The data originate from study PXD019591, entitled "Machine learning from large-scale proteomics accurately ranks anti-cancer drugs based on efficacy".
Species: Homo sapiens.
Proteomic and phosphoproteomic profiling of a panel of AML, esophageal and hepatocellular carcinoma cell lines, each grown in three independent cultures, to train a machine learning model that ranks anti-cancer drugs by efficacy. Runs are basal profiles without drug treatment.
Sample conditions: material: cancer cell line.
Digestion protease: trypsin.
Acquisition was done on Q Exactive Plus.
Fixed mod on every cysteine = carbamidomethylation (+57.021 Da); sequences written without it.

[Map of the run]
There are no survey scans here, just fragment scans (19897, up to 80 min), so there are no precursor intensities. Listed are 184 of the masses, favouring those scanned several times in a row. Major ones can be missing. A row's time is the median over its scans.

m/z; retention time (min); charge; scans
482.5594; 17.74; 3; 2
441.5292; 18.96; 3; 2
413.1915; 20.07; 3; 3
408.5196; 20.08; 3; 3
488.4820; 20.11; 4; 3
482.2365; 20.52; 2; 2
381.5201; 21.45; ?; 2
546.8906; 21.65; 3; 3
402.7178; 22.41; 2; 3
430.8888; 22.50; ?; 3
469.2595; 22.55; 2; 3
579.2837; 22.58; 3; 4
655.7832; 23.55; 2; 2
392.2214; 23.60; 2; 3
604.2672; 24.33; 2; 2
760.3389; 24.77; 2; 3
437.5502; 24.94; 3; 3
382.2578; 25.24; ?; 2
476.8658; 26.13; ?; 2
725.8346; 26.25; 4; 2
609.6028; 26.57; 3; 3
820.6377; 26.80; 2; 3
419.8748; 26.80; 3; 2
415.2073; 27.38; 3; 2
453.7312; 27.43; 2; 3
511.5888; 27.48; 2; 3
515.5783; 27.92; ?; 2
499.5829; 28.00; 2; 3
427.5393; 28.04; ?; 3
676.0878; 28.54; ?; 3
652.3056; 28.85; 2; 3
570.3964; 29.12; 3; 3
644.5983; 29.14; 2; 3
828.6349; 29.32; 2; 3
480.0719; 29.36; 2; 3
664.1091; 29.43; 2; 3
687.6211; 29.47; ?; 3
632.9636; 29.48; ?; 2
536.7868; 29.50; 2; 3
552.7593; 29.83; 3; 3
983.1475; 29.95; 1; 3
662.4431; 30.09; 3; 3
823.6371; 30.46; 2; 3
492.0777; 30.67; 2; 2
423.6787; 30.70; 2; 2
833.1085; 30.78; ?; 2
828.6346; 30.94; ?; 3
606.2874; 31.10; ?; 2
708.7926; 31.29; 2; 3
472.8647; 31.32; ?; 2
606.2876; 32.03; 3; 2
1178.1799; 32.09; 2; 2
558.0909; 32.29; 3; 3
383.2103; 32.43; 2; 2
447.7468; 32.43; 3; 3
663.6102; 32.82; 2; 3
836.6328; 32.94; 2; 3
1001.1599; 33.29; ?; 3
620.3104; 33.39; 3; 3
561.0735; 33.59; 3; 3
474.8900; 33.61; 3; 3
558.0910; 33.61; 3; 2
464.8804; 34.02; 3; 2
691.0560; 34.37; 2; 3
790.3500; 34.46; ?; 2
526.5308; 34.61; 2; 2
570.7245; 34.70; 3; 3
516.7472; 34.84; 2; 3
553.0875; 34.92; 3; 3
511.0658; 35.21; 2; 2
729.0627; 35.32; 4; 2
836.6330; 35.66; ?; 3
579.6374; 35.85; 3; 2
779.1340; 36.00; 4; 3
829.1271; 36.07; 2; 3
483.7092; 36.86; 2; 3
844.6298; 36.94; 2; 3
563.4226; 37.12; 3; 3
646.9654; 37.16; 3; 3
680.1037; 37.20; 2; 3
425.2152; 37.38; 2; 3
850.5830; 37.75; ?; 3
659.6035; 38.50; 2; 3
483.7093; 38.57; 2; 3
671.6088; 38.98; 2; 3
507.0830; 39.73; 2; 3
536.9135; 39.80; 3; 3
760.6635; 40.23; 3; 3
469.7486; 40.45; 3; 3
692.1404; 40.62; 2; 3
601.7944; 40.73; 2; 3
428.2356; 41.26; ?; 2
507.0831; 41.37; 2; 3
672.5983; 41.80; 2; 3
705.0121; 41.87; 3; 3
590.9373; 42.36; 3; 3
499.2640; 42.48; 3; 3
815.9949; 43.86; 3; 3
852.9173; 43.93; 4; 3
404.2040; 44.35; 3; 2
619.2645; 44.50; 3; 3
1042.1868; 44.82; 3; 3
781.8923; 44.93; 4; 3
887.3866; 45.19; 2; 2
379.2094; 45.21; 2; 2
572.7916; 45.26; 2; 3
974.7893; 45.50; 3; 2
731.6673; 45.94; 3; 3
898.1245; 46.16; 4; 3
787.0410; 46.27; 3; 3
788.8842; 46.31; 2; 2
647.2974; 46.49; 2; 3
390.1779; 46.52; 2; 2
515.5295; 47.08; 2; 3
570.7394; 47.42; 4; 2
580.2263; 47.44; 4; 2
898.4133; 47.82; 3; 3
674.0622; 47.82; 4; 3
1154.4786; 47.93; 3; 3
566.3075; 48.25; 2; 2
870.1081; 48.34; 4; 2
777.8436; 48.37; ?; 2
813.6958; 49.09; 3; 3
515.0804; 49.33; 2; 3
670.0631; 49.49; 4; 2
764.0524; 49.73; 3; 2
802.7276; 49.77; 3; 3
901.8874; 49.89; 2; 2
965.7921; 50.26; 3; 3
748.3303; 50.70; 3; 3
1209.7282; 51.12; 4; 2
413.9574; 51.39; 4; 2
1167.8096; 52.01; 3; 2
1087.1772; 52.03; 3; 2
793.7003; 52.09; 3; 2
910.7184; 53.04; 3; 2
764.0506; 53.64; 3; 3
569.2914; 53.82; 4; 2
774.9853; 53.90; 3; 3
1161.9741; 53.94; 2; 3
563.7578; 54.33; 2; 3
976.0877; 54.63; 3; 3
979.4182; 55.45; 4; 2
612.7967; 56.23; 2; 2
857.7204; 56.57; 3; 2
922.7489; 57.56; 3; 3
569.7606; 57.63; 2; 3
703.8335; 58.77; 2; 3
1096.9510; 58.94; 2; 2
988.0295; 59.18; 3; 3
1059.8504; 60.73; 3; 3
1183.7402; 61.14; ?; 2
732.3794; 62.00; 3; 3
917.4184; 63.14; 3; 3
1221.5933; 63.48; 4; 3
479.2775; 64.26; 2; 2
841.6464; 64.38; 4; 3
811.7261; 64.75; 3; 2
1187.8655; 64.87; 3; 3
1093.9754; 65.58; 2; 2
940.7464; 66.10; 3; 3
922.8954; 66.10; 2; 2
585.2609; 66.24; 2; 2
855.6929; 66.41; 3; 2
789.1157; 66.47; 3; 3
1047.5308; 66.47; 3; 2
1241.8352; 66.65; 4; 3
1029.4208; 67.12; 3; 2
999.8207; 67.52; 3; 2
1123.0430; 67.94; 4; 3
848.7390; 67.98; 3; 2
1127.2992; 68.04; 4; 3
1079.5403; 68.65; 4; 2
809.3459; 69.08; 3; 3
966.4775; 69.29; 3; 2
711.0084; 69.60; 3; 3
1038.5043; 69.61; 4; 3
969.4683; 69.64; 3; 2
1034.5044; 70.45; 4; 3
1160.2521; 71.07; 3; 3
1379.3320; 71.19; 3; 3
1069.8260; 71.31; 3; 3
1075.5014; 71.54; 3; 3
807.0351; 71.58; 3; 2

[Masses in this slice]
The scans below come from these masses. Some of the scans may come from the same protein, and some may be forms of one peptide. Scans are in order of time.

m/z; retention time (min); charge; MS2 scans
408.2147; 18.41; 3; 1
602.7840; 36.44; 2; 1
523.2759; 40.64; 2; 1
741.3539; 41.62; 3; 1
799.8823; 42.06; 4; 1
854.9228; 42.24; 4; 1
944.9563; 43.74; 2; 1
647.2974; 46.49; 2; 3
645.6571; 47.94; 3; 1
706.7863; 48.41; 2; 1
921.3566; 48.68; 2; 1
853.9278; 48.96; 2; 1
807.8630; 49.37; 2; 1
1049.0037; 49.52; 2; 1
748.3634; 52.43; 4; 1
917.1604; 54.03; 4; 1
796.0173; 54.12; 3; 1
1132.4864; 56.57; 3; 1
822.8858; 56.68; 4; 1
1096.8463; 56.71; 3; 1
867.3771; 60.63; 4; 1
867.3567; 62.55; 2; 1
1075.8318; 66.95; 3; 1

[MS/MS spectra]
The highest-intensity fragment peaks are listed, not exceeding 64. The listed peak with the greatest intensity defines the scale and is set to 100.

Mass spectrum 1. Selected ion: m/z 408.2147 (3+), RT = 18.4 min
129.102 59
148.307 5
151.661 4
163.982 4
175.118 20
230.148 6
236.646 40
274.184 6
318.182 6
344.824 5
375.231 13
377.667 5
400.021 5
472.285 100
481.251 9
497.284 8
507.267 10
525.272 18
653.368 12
Fragment ions: y1 (175.118), int TK (230.148), y4²⁺ (236.646), y2 (274.184), y3 (375.231), y4 (472.285), b5-H3PO4 (525.272), b6-H3PO4 (653.368)
Best candidate: RT[+79.9663]PSTKPTVR
Chance of being right: 55%
Runners-up: RTPS[+79.9663]TKPTVR 30%; RTPST[+79.9663]KPTVR 15%
Source protein: Protein MTSS 2 (MTSS2, Q765P7)

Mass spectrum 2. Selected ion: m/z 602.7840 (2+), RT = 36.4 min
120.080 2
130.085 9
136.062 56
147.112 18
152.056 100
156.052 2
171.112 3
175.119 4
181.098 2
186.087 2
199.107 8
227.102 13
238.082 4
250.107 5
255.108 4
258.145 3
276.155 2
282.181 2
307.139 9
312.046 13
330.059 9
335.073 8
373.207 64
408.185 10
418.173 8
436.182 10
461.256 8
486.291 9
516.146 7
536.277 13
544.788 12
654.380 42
Fragment ions: y1-NH3 (130.085), y1 (147.112), b2 (186.087), b3-H3PO4 (255.108), y2-H2O (258.145), y2 (276.155), int PAL (282.181), b3-H2O (335.073), y3 (373.207), y9-H3PO4²⁺ (461.256), y4 (486.291), y6 (654.380)
Best candidate: QGS[+79.9663]PTPALPEK
Chance of being right: 95%
Source protein: Tensin-1 (TNS1, Q9HBL0)

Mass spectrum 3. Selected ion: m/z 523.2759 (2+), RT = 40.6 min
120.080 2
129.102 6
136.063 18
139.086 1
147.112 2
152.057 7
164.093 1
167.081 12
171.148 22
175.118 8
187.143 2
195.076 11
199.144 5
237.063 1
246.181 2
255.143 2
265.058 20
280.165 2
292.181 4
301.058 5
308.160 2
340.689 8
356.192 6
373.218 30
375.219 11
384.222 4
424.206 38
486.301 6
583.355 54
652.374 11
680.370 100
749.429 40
Fragment ions: no ion series assigned
Best candidate: not identified

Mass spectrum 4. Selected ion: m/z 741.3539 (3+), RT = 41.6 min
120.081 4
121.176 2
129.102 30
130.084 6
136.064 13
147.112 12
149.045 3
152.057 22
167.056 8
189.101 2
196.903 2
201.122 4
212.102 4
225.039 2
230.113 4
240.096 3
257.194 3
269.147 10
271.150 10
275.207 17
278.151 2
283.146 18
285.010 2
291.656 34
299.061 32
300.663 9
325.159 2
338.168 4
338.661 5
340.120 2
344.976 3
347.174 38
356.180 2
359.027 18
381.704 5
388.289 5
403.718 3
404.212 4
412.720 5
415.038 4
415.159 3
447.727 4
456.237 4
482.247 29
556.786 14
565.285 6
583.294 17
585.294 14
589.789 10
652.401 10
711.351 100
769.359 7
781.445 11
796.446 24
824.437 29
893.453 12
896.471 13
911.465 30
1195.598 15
Fragment ions: imm(F) (120.081), y1-H2O (129.102), y1-NH3 (130.084), y1 (147.112), int LS (201.122), int NP (212.102), int TQ (230.113), y2-H2O (257.194), b2 (271.150), y2 (275.207), b5-H2O²⁺ (283.146), b6-H2O²⁺ (347.174), b6²⁺ (356.180), y3 (388.289), b7-H2O²⁺ (403.718), b7-NH3²⁺ (404.212), b7²⁺ (412.720), b8-NH3²⁺ (447.727), b8²⁺ (456.237), b4 (482.247), y9-H3PO4²⁺ (556.786), b5-H2O (565.285), b5 (583.294), y5 (652.401), b6 (711.351), y6 (781.445), a7 (796.446), b7 (824.437), b8-H2O (893.453), y7 (896.471), b8 (911.465)
Best candidate: RNPNTQLSTS[+79.9663]FDETYIKK
Chance of being right: 80%
Runners-up: RNPNTQLST[+79.9663]SFDETYIKK 20%
Source protein: Neuronal tyrosine-phosphorylated phosphoinositide-3-kinase adapter 2 (NYAP2, Q9P242)

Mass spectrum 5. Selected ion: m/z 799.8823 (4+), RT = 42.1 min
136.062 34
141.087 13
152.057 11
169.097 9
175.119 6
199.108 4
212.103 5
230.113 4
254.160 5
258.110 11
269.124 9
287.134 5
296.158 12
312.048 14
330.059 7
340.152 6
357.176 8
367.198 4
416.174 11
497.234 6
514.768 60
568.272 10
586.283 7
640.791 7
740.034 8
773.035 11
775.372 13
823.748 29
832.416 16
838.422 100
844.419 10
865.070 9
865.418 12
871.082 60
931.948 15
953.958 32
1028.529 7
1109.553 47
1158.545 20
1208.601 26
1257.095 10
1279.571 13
Fragment ions: int AP (169.097), y1 (175.119), int PT (199.108), int TQ-H2O (212.103), int TQ (230.113), int PR (254.160), int QE (258.110), b3-H2O (269.124), b3 (287.134), int PPT (296.158), int QEV (357.176), int APPT (367.198), b4 (416.174), b5-H2O (497.234), y9²⁺ (514.768), b6-H2O (568.272), b6 (586.283), y7 (775.372), y24³⁺ (871.082), y18-H3PO4²⁺ (953.958), y9 (1028.529), y21-H3PO4²⁺ (1109.553), y21²⁺ (1158.545), y23-H3PO4²⁺ (1208.601)
Best candidate: GTQEVAPPTPLTPTSHTANTS[+79.9663]PRPVSGMER
Chance of being right: 65%
Runners-up: GTQEVAPPTPLTPTS[+79.9663]HTANTSPRPVSGMER 10%; GTQEVAPPTPLTPT[+79.9663]SHTANTSPRPVSGMER 5%; another sequence or form 20%
Source protein: Isoform 2 of Casein kinase I isoform delta (CSNK1D, P48730-2) (or a close relative), if the peptide is right

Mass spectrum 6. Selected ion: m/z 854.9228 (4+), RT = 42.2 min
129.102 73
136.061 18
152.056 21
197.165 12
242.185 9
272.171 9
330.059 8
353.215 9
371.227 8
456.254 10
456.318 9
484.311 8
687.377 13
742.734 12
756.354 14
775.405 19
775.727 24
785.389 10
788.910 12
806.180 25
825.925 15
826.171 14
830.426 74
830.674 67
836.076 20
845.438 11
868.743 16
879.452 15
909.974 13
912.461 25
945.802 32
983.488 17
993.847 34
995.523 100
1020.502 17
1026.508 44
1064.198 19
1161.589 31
Fragment ions: b2 (242.185), y2 (272.171), b3-H2O (353.215), b3 (371.227), y4 (456.254), a4 (456.318), b4 (484.311), y7 (785.389), parent-H3PO4⁴⁺ (830.426), parent-H3PO4⁴⁺ iso1 (830.674), y23³⁺ (868.743), y9 (995.523), y11-H3PO4 (1161.589)
Best candidate: KIEITVEPSQRPGTAINRS[+79.9663]PS[+79.9663]PISNQPSPR
Chance of being right: 40%
Runners-up: KIEITVEPS[+79.9663]QRPGTAINRSPS[+79.9663]PISNQPSPR 15%; KIEIT[+79.9663]VEPSQRPGTAINRSPS[+79.9663]PISNQPSPR 15%; KIEITVEPSQRPGT[+79.9663]AINRSPS[+79.9663]PISNQPSPR 5%; another sequence or form 25%
Source protein: TGF-beta-activated kinase 1 and MAP3K7-binding protein 3 (TAB3, Q8N5C8), if the peptide is right

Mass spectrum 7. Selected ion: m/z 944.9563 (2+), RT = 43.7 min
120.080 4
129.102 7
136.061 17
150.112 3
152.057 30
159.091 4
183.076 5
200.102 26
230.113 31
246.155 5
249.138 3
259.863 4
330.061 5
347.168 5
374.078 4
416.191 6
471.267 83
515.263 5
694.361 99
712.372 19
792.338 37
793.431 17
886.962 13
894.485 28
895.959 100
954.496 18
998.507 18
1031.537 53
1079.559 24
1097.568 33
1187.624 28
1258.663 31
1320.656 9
Fragment ions: imm(F) (120.080), b2-NH3 (183.076), b2 (200.102), y2 (246.155), b3 (347.168), b4-H2O (416.191), y4 (471.267), b5-H2O (515.263), y7-H3PO4 (694.361), y7 (792.338), y8-H3PO4 (793.431), y9-H3PO4 (894.485), parent-H3PO4²⁺ (895.959), b10 (998.507), y10-H3PO4 (1031.537), b11-H2O (1079.559), b11 (1097.568), y12-H3PO4 (1187.624), y13-H3PO4 (1258.663), b14-H3PO4 (1320.656)
Best candidate: AQFSVAGVHTVPGS[+79.9663]PQAR
Chance of being right: 99%
Source protein: Tensin-1 (TNS1, Q9HBL0)

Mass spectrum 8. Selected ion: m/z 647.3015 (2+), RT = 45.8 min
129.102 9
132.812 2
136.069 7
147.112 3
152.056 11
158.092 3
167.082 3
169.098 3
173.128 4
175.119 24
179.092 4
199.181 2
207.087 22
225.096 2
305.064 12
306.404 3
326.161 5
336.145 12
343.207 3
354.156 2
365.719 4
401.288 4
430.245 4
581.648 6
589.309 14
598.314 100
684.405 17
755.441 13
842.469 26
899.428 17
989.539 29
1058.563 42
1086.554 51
Fragment ions: y1-NH3 (158.092), y1 (175.119), b2-H3PO4 (207.087), b2 (305.064), b3-H3PO4 (354.156), y3 (401.288), parent-H3PO4²⁺ (598.314), y6 (684.405), y7 (755.441), y8 (842.469), y9 (989.539), y10-H3PO4 (1058.563)
Best candidate: HS[+79.9663]FSAGPELLR
Chance of being right: 99%
Source protein: Brefeldin A-inhibited guanine nucleotide-exchange protein 3 (ARFGEF3, Q5TH69)

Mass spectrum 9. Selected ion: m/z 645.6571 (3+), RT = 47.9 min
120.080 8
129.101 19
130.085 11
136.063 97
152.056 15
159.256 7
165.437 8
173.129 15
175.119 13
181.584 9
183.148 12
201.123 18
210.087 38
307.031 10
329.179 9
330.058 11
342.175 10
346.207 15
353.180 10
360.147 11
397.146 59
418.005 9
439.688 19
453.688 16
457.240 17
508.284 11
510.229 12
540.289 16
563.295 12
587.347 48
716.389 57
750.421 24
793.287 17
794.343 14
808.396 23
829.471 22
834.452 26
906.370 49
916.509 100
Fragment ions: y1-H2O (129.101), y1-NH3 (130.085), y2-NH3 (201.123), y3-NH3 (329.179), y3 (346.207), b7²⁺ (397.146), b8²⁺ (453.688), y4-NH3 (457.240), b9²⁺ (510.229), y5 (587.347), y6 (716.389), b7 (793.287), b8-H3PO4 (808.396), y7 (829.471), b8 (906.370), y8 (916.509)
Best candidate: KHSS[+79.9663]TGDLLSLELQQAK
Chance of being right: 35%
Runners-up: KHS[+79.9663]STGDLLSLELQQAK 35%; KHSST[+79.9663]GDLLSLELQQAK 20%
Source protein: Roquin-2 (RC3H2, Q9HBD1)

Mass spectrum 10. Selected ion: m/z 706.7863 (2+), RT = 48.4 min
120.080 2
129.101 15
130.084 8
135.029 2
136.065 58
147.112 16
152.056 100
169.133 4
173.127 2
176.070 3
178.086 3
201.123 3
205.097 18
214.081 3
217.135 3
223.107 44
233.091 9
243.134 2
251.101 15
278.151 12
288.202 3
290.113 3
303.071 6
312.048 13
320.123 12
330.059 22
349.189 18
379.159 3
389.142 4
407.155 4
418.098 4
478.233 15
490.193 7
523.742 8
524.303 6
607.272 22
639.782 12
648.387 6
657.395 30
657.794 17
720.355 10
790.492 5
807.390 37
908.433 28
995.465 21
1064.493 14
Fragment ions: y1-H2O (129.101), y1-NH3 (130.084), y1 (147.112), int SI-CO (173.127), int SI (201.123), a2 (223.107), b2-H2O (233.091), int IE (243.134), b2 (251.101), y2 (278.151), b3-H3PO4 (320.123), y3 (349.189), b4-H3PO4 (407.155), b3 (418.098), y4 (478.233), y5 (607.272), parent-H3PO4²⁺ (657.794), y6 (720.355), y7 (807.390), y8 (908.433), y9 (995.465), y10-H3PO4 (1064.493)
Best candidate: SYS[+79.9663]STSIEEAMK
Chance of being right: 95%
Source protein: RalBP1-associated Eps domain-containing protein 2 (REPS2, Q8NFH8)

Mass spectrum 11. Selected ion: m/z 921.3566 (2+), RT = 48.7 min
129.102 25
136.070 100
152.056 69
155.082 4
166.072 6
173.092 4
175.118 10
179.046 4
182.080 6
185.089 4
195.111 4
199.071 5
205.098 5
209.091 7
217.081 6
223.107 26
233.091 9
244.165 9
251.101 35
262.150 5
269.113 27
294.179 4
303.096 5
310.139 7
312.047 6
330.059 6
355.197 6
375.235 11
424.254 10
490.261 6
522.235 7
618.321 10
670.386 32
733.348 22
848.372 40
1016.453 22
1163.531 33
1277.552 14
Fragment ions: y1 (175.118), a2 (223.107), b2-H2O (233.091), b2 (251.101), y2 (262.150), y3 (375.235), y4 (490.261), y5 (618.321), y6 (733.348), y7 (848.372), y9-H3PO4 (1016.453), y10-H3PO4 (1163.531)
Best candidate: YSESNFS[+79.9663]VDDQDLSR
Chance of being right: 90%
Source protein: Brefeldin A-inhibited guanine nucleotide-exchange protein 3 (ARFGEF3, Q5TH69)

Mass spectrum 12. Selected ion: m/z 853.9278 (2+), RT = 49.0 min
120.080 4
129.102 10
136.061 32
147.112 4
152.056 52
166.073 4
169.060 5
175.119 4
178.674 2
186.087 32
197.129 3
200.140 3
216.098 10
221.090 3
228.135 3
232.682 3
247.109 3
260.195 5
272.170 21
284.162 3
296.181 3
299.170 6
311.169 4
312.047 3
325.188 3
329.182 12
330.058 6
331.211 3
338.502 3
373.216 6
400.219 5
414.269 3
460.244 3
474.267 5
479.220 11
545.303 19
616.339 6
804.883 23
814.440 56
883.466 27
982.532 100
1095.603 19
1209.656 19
Fragment ions: b2-NH3 (169.060), y1 (175.119), b2 (186.087), int NI-CO (200.140), int TN (216.098), int NI (228.135), y2 (272.170), b3 (299.170), int LTN-H2O (311.169), int LTN (329.182), y3 (373.216), b4 (400.219), y4 (474.267), y5 (545.303), y6 (616.339), y8 (814.440), y9-H3PO4 (883.466), y10-H3PO4 (982.532), y11-H3PO4 (1095.603), y12-H3PO4 (1209.656)
Best candidate: GQLTNIVS[+79.9663]PTAATTPR
Chance of being right: 99%
Source protein: Neuron navigator 1 (NAV1, Q8NEY1)

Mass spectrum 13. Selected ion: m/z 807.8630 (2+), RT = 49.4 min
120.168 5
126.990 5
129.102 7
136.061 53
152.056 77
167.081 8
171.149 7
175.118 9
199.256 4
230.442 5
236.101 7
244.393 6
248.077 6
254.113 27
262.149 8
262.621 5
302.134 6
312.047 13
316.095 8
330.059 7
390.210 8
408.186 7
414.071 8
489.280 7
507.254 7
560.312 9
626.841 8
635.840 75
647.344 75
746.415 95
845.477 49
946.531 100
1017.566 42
Fragment ions: y1 (175.118), y2 (262.149), b3-H3PO4 (316.095), y3 (390.210), b3 (414.071), y4 (489.280), y5 (560.312), y13-H3PO4²⁺ (635.840), y6 (647.344), y7 (746.415), y8 (845.477), y9 (946.531), y10 (1017.566)
Best candidate: MDS[+79.9663]PSATVVSAVQSR
Chance of being right: 98%
Source protein: Keratin, type II cytoskeletal 80 (KRT80, Q6KB66) (or a close relative), a common contaminant

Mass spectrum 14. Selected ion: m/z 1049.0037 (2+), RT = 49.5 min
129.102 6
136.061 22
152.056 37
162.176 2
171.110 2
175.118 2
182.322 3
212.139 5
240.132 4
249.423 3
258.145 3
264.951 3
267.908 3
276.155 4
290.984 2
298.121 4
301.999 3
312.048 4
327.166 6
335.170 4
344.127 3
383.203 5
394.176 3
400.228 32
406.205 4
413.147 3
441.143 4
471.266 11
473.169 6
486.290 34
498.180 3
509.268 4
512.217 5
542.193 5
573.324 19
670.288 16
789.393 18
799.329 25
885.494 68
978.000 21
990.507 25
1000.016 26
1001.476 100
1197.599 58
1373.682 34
Fragment ions: y1 (175.118), b2-H3PO4 (212.139), y4-NH3 (383.203), y4 (400.228), y5 (471.266), y9 (885.494), parent-H3PO4²⁺ (1000.016), y14 (1373.682)
Best candidate: KT[+79.9663]SLDVSNSAEPGFLAPGAR
Chance of being right: 45%
Runners-up: KTS[+79.9663]LDVSNSAEPGFLAPGAR 35%; KTSLDVSNS[+79.9663]AEPGFLAPGAR 10%; another sequence or form 10%
Source protein: Neuron navigator 1 (NAV1, Q8NEY1)

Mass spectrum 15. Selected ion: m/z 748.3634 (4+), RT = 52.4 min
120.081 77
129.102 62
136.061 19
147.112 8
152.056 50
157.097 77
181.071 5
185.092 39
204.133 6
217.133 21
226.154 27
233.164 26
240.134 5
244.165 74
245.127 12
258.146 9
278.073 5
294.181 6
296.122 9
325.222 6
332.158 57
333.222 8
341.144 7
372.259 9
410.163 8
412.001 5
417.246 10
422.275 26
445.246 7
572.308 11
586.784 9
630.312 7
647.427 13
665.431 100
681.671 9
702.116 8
Fragment ions: imm(F) (120.081), y1-H2O (129.102), y1 (147.112), a2 (157.097), b2 (185.092), int PF-CO (217.133), y2-H2O (226.154), int EK-H2O (240.134), y2 (244.165), int PF (245.127), int EK (258.146), int PPV (294.181), int PVK (325.222), b3 (332.158), y6²⁺ (333.222), int PEN (341.144), y3 (372.259), a4 (417.246), int PPVK (422.275), b4 (445.246), y10²⁺ (586.784), y6 (665.431)
Best candidate: SPFIEEQLHTVLEKS[+79.9663]PENS[+79.9663]PPVKPK
Chance of being right: 75%
Runners-up: SPFIEEQLHT[+79.9663]VLEKSPENS[+79.9663]PPVKPK 10%; another sequence or form 15%
Source protein: Protein Shroom3 (SHROOM3, Q8TF72)

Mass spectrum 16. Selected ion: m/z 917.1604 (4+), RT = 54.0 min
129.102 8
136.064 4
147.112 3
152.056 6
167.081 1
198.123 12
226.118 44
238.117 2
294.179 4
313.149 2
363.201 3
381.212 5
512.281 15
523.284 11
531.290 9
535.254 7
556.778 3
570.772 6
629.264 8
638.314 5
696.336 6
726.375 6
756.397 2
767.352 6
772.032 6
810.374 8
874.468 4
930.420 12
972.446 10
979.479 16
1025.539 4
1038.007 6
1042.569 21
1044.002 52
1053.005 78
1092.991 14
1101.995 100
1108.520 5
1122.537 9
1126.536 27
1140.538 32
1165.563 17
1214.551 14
Fragment ions: y1-H2O (129.102), y1 (147.112), int PQ-CO (198.123), int PQ (226.118), y2 (294.179), y3-H2O (363.201), y3 (381.212), b5-H3PO4 (512.281), y5 (523.284), b10-H3PO4²⁺ (535.254), b11-H3PO4²⁺ (570.772), int PPVS[+79.9663]PA (629.264), y6 (638.314), int PTEERL (726.375), y7 (767.352), y8 (930.420), b9-H3PO4 (972.446), y19-H3PO4²⁺ (1053.005), y19-H2O²⁺ (1092.991), y19²⁺ (1101.995), y10-H2O (1108.520), y10 (1126.536), b11-H3PO4 (1140.538), y21-H3PO4²⁺ (1165.563), y21²⁺ (1214.551)
Best candidate: AKTQT[+79.9663]PPVS[+79.9663]PAPQPTEERLPSS[+79.9663]PVYEDAASFK
Chance of being right: 60%
Runners-up: AKTQT[+79.9663]PPVS[+79.9663]PAPQPTEERLPS[+79.9663]SPVYEDAASFK 10%; AKT[+79.9663]QTPPVS[+79.9663]PAPQPTEERLPSS[+79.9663]PVYEDAASFK 10%; another sequence or form 20%
Source protein: Src substrate cortactin (CTTN, Q14247)

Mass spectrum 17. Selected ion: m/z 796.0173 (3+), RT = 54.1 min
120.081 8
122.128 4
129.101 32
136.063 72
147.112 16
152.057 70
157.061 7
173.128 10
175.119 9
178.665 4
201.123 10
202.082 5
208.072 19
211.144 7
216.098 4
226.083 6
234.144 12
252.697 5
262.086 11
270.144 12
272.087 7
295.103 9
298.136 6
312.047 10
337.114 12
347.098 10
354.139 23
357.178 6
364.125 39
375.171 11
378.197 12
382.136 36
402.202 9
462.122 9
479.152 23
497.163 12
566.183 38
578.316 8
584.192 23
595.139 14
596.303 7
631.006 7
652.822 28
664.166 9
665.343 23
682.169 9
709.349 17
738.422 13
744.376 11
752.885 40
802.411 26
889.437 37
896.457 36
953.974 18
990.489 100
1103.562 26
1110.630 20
Fragment ions: y1-H2O (129.101), y1 (147.112), int SI-CO (173.128), int SI (201.123), int NS (202.082), b2-H2O (208.072), b2 (226.083), y2 (234.144), b3-H3PO4 (295.103), y4 (378.197), b4-H3PO4 (382.136), b5-H3PO4 (497.163), y6 (578.316), b6-H3PO4 (584.192), b5 (595.139), y13²⁺ (652.822), b6-H2O (664.166), y7 (665.343), b6 (682.169), y15-NH3²⁺ (744.376), y15²⁺ (752.885), y8 (802.411), y9 (889.437), y18²⁺ (896.457), y19²⁺ (953.974), y10 (990.489), y11 (1103.562)
Best candidate: [-17.0265]-QNS[+79.9663]SDSISSLNSITSHSSIGSSK
Chance of being right: 85%
Runners-up: [-17.0265]-QNSS[+79.9663]DSISSLNSITSHSSIGSSK 15%
Source protein: Neuron navigator 1 (NAV1, Q8NEY1)

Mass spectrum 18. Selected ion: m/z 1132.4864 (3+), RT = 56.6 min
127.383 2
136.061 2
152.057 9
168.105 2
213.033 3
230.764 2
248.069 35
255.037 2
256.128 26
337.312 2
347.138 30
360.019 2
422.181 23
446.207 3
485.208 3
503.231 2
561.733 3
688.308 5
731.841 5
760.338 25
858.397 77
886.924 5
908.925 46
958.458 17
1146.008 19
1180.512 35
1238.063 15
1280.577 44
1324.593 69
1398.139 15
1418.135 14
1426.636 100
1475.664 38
Fragment ions: b2 (248.069), int S[+79.9663]S (255.037), int PGT (256.128), b3 (347.138), y3 (422.181), b4 (446.207), b5 (503.231), y10²⁺ (561.733), y12²⁺ (688.308), y14²⁺ (760.338), y16²⁺ (858.397), y17²⁺ (908.925), y18²⁺ (958.458), y25-H3PO4²⁺ (1324.593), y26-H3PO4²⁺ (1398.139), y27-H3PO4²⁺ (1426.636)
Best candidate: SCVVGFSSLS[+79.9663]SCEVTPVGSPRPGTSGWDSCR
Chance of being right: 30%
Runners-up: SCVVGFSS[+79.9663]LSSCEVTPVGSPRPGTSGWDSCR 30%; SCVVGFSSLSS[+79.9663]CEVTPVGSPRPGTSGWDSCR 20%; SCVVGFS[+79.9663]SLSSCEVTPVGSPRPGTSGWDSCR 10%
Source protein: Keratin, type II cytoskeletal 80 (KRT80, Q6KB66) (or a close relative), a common contaminant

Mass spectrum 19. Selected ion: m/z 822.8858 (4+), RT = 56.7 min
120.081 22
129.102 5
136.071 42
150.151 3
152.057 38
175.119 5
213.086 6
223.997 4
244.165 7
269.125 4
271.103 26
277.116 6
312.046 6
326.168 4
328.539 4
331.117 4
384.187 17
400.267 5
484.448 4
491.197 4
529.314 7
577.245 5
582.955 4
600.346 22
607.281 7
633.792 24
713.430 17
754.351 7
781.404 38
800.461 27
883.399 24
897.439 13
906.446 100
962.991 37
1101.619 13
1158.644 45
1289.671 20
Fragment ions: imm(F) (120.081), y1-H2O (129.102), y2 (244.165), b3-H3PO4 (271.103), int FE (277.116), b4-H3PO4 (384.187), y3 (400.267), y4 (529.314), y5 (600.346), int PTHEAA (607.281), b12-H3PO4²⁺ (633.792), y6 (713.430), y15²⁺ (781.404), y7 (800.461), y17-H2O²⁺ (897.439), y17²⁺ (906.446), y18²⁺ (962.991), y10 (1101.619), y11 (1158.644)
Best candidate: SNS[+79.9663]IPTHEAAFELYSGSQMGSTLSLAERPK
Chance of being right: 45%
Runners-up: S[+79.9663]NSIPTHEAAFELYSGSQMGSTLSLAERPK 40%; another sequence or form 15%
Source protein: Neuron navigator 1 (NAV1, Q8NEY1)

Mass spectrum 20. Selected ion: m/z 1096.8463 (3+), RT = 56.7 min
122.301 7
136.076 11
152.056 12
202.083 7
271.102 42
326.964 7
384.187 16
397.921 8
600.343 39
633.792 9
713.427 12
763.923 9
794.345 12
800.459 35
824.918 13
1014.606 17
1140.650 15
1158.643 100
Fragment ions: imm(Y) (136.076), b2 (202.083), b3-H3PO4 (271.102), b4-H3PO4 (384.187), y5 (600.343), b12-H3PO4²⁺ (633.792), y6 (713.427), y7 (800.459), y16²⁺ (824.918), y11 (1158.643)
Best candidate: SNS[+79.9663]IPTHEAAFELYSGSQMGSTLSLAERPK
Chance of being right: 65%
Runners-up: SNSIPT[+79.9663]HEAAFELYSGSQMGSTLSLAERPK 10%; S[+79.9663]NSIPTHEAAFELYSGSQMGSTLSLAERPK 5%; another sequence or form 20%
Source protein: Neuron navigator 1 (NAV1, Q8NEY1)

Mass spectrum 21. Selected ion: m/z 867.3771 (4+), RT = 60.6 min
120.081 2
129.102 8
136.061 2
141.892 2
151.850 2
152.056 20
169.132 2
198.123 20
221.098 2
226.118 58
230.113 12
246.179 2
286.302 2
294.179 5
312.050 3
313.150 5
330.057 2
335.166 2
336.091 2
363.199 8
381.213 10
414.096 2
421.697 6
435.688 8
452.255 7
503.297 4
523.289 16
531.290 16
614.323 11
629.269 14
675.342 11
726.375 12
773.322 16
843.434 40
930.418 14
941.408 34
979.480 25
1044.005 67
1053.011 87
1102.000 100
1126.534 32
Fragment ions: imm(F) (120.081), y1-H2O (129.102), int PQ-CO (198.123), int PQ (226.118), b2 (230.113), y2 (294.179), b3-H3PO4 (313.150), y3-H2O (363.199), y3 (381.213), y4 (452.255), y5 (523.289), int PPVS[+79.9663]PA (629.269), int PTEERL (726.375), b7-H3PO4 (773.322), y8 (930.418), b9-H3PO4 (941.408), y19-H3PO4²⁺ (1053.011), y19²⁺ (1102.000), y10 (1126.534)
Best candidate: TQT[+79.9663]PPVS[+79.9663]PAPQPTEERLPSS[+79.9663]PVYEDAASFK
Chance of being right: 70%
Runners-up: TQT[+79.9663]PPVS[+79.9663]PAPQPTEERLPS[+79.9663]SPVYEDAASFK 15%; another sequence or form 15%
Source protein: Src substrate cortactin (CTTN, Q14247)

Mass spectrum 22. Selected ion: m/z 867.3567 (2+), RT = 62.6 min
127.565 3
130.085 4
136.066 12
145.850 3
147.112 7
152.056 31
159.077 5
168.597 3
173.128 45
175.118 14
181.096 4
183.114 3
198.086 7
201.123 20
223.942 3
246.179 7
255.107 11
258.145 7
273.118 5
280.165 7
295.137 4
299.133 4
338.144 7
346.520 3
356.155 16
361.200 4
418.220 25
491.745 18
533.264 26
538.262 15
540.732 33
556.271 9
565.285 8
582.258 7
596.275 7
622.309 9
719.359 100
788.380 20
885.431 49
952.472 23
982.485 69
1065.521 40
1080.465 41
Fragment ions: int GT (159.077), a2 (173.128), y1 (175.118), b2-H2O (183.114), b2 (201.123), int GTN-H2O (255.107), b3 (258.145), int GTN (273.118), y2 (361.200), y3 (418.220), y9-H3PO4²⁺ (491.745), y9²⁺ (540.732), b6-H3PO4 (556.271), y4 (565.285), y10-H3PO4²⁺ (582.258), y5 (622.309), y6 (719.359), y7-H3PO4 (788.380), y8-H3PO4 (885.431), y9-H3PO4 (982.485), y9 (1080.465)
Best candidate: TVGTNT[+79.9663]PPS[+79.9663]PGFGWR
Chance of being right: 75%
Runners-up: TVGT[+79.9663]NTPPS[+79.9663]PGFGWR 25%
Source protein: Tensin-1 (TNS1, Q9HBL0)

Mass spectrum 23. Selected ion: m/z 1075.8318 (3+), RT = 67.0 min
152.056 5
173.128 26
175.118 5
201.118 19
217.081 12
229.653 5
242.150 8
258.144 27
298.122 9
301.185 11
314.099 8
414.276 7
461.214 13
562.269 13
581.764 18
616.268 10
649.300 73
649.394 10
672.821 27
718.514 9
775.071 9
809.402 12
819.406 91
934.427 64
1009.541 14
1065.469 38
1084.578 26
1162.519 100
Fragment ions: a2 (173.128), int DT (217.081), int GLA (242.150), b3 (258.144), y3 (301.185), y4 (461.214), y5 (562.269), y11²⁺ (581.764), y12-H3PO4²⁺ (616.268), y6 (649.300), y13-H3PO4²⁺ (672.821), y8 (819.406), y9 (934.427), b10-H2O (1009.541), y10 (1065.469), b11 (1084.578), y11 (1162.519)
Best candidate: SLGLALTHSFGPSLADTDLS[+79.9663]PMDGISTCGPK
Chance of being right: 75%
Runners-up: SLGLALTHSFGPS[+79.9663]LADTDLSPMDGISTCGPK 10%; SLGLALTHSFGPSLADT[+79.9663]DLSPMDGISTCGPK 5%
Source protein: Neuron navigator 1 (NAV1, Q8NEY1)

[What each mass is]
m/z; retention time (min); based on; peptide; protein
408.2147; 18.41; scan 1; RT[+79.9663]PSTKPTVR (site uncertain); MTSS2
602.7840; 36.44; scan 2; QGS[+79.9663]PTPALPEK; TNS1
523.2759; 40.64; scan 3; unknown; -
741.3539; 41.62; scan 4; RNPNTQLSTS[+79.9663]FDETYIKK (site uncertain); NYAP2
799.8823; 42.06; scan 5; GTQEVAPPTPLTPTSHTANTS[+79.9663]PRPVSGMER (uncertain); CSNK1D (or a close relative), if the peptide is right
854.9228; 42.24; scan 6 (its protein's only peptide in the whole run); KIEITVEPSQRPGTAINRS[+79.9663]PS[+79.9663]PISNQPSPR (only a guess); TAB3, if the peptide is right (rests on one peptide)
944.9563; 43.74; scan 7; AQFSVAGVHTVPGS[+79.9663]PQAR; TNS1
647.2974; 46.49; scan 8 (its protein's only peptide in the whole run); HS[+79.9663]FSAGPELLR; ARFGEF3 (rests on one peptide)
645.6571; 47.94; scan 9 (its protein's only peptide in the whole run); KHSS[+79.9663]TGDLLSLELQQAK (site uncertain); RC3H2 (rests on one peptide)
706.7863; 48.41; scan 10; SYS[+79.9663]STSIEEAMK; REPS2
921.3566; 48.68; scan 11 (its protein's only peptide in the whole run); YSESNFS[+79.9663]VDDQDLSR; ARFGEF3 (rests on one peptide)
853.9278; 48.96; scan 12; GQLTNIVS[+79.9663]PTAATTPR; NAV1
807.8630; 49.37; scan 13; MDS[+79.9663]PSATVVSAVQSR; KRT80 (or a close relative), a contaminant
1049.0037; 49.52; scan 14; KT[+79.9663]SLDVSNSAEPGFLAPGAR (site uncertain); NAV1
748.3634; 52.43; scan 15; SPFIEEQLHTVLEKS[+79.9663]PENS[+79.9663]PPVKPK (site uncertain); SHROOM3
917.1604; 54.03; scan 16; AKTQT[+79.9663]PPVS[+79.9663]PAPQPTEERLPSS[+79.9663]PVYEDAASFK (site uncertain); CTTN
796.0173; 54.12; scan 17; [-17.0265]-QNS[+79.9663]SDSISSLNSITSHSSIGSSK (site uncertain); NAV1
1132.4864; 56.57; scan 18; SCVVGFSSLS[+79.9663]SCEVTPVGSPRPGTSGWDSCR (site uncertain); KRT80 (or a close relative), a contaminant
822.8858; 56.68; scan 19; SNS[+79.9663]IPTHEAAFELYSGSQMGSTLSLAERPK (site uncertain); NAV1
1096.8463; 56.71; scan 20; SNS[+79.9663]IPTHEAAFELYSGSQMGSTLSLAERPK (site uncertain); NAV1
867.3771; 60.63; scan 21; TQT[+79.9663]PPVS[+79.9663]PAPQPTEERLPSS[+79.9663]PVYEDAASFK (site uncertain); CTTN
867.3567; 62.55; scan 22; TVGTNT[+79.9663]PPS[+79.9663]PGFGWR (site uncertain); TNS1
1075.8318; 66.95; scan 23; SLGLALTHSFGPSLADTDLS[+79.9663]PMDGISTCGPK (site uncertain); NAV1

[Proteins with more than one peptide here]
- Scans 2, 7 and 22: 3 peptides of Tensin-1 (TNS1, Q9HBL0). These scans cover residues 1268-1285, 1288-1302 and 1483-1493 of its 1839 residues.
- Scans 8 and 11: 2 peptides of Brefeldin A-inhibited guanine nucleotide-exchange protein 3 (ARFGEF3, Q5TH69). These scans cover residues 591-605 and 2078-2088 of its 2177 residues.
- Scans 12, 14, 17, 19, 20 and 23: 5 peptides of Neuron navigator 1 (NAV1, Q8NEY1). These scans cover residues 646-665, 993-1008, 1012-1041, 1179-1201 and 1386-1416 of its 1877 residues.
- Scans 13 and 18: 2 peptides of Keratin, type II cytoskeletal 80 (KRT80, Q6KB66), a common contaminant. These scans cover residues 5-35 and 394-408 of its 452 residues.
- Scans 16 and 21: 2 peptides of Src substrate cortactin (CTTN, Q14247). These scans cover residues 397-428 of its 550 residues.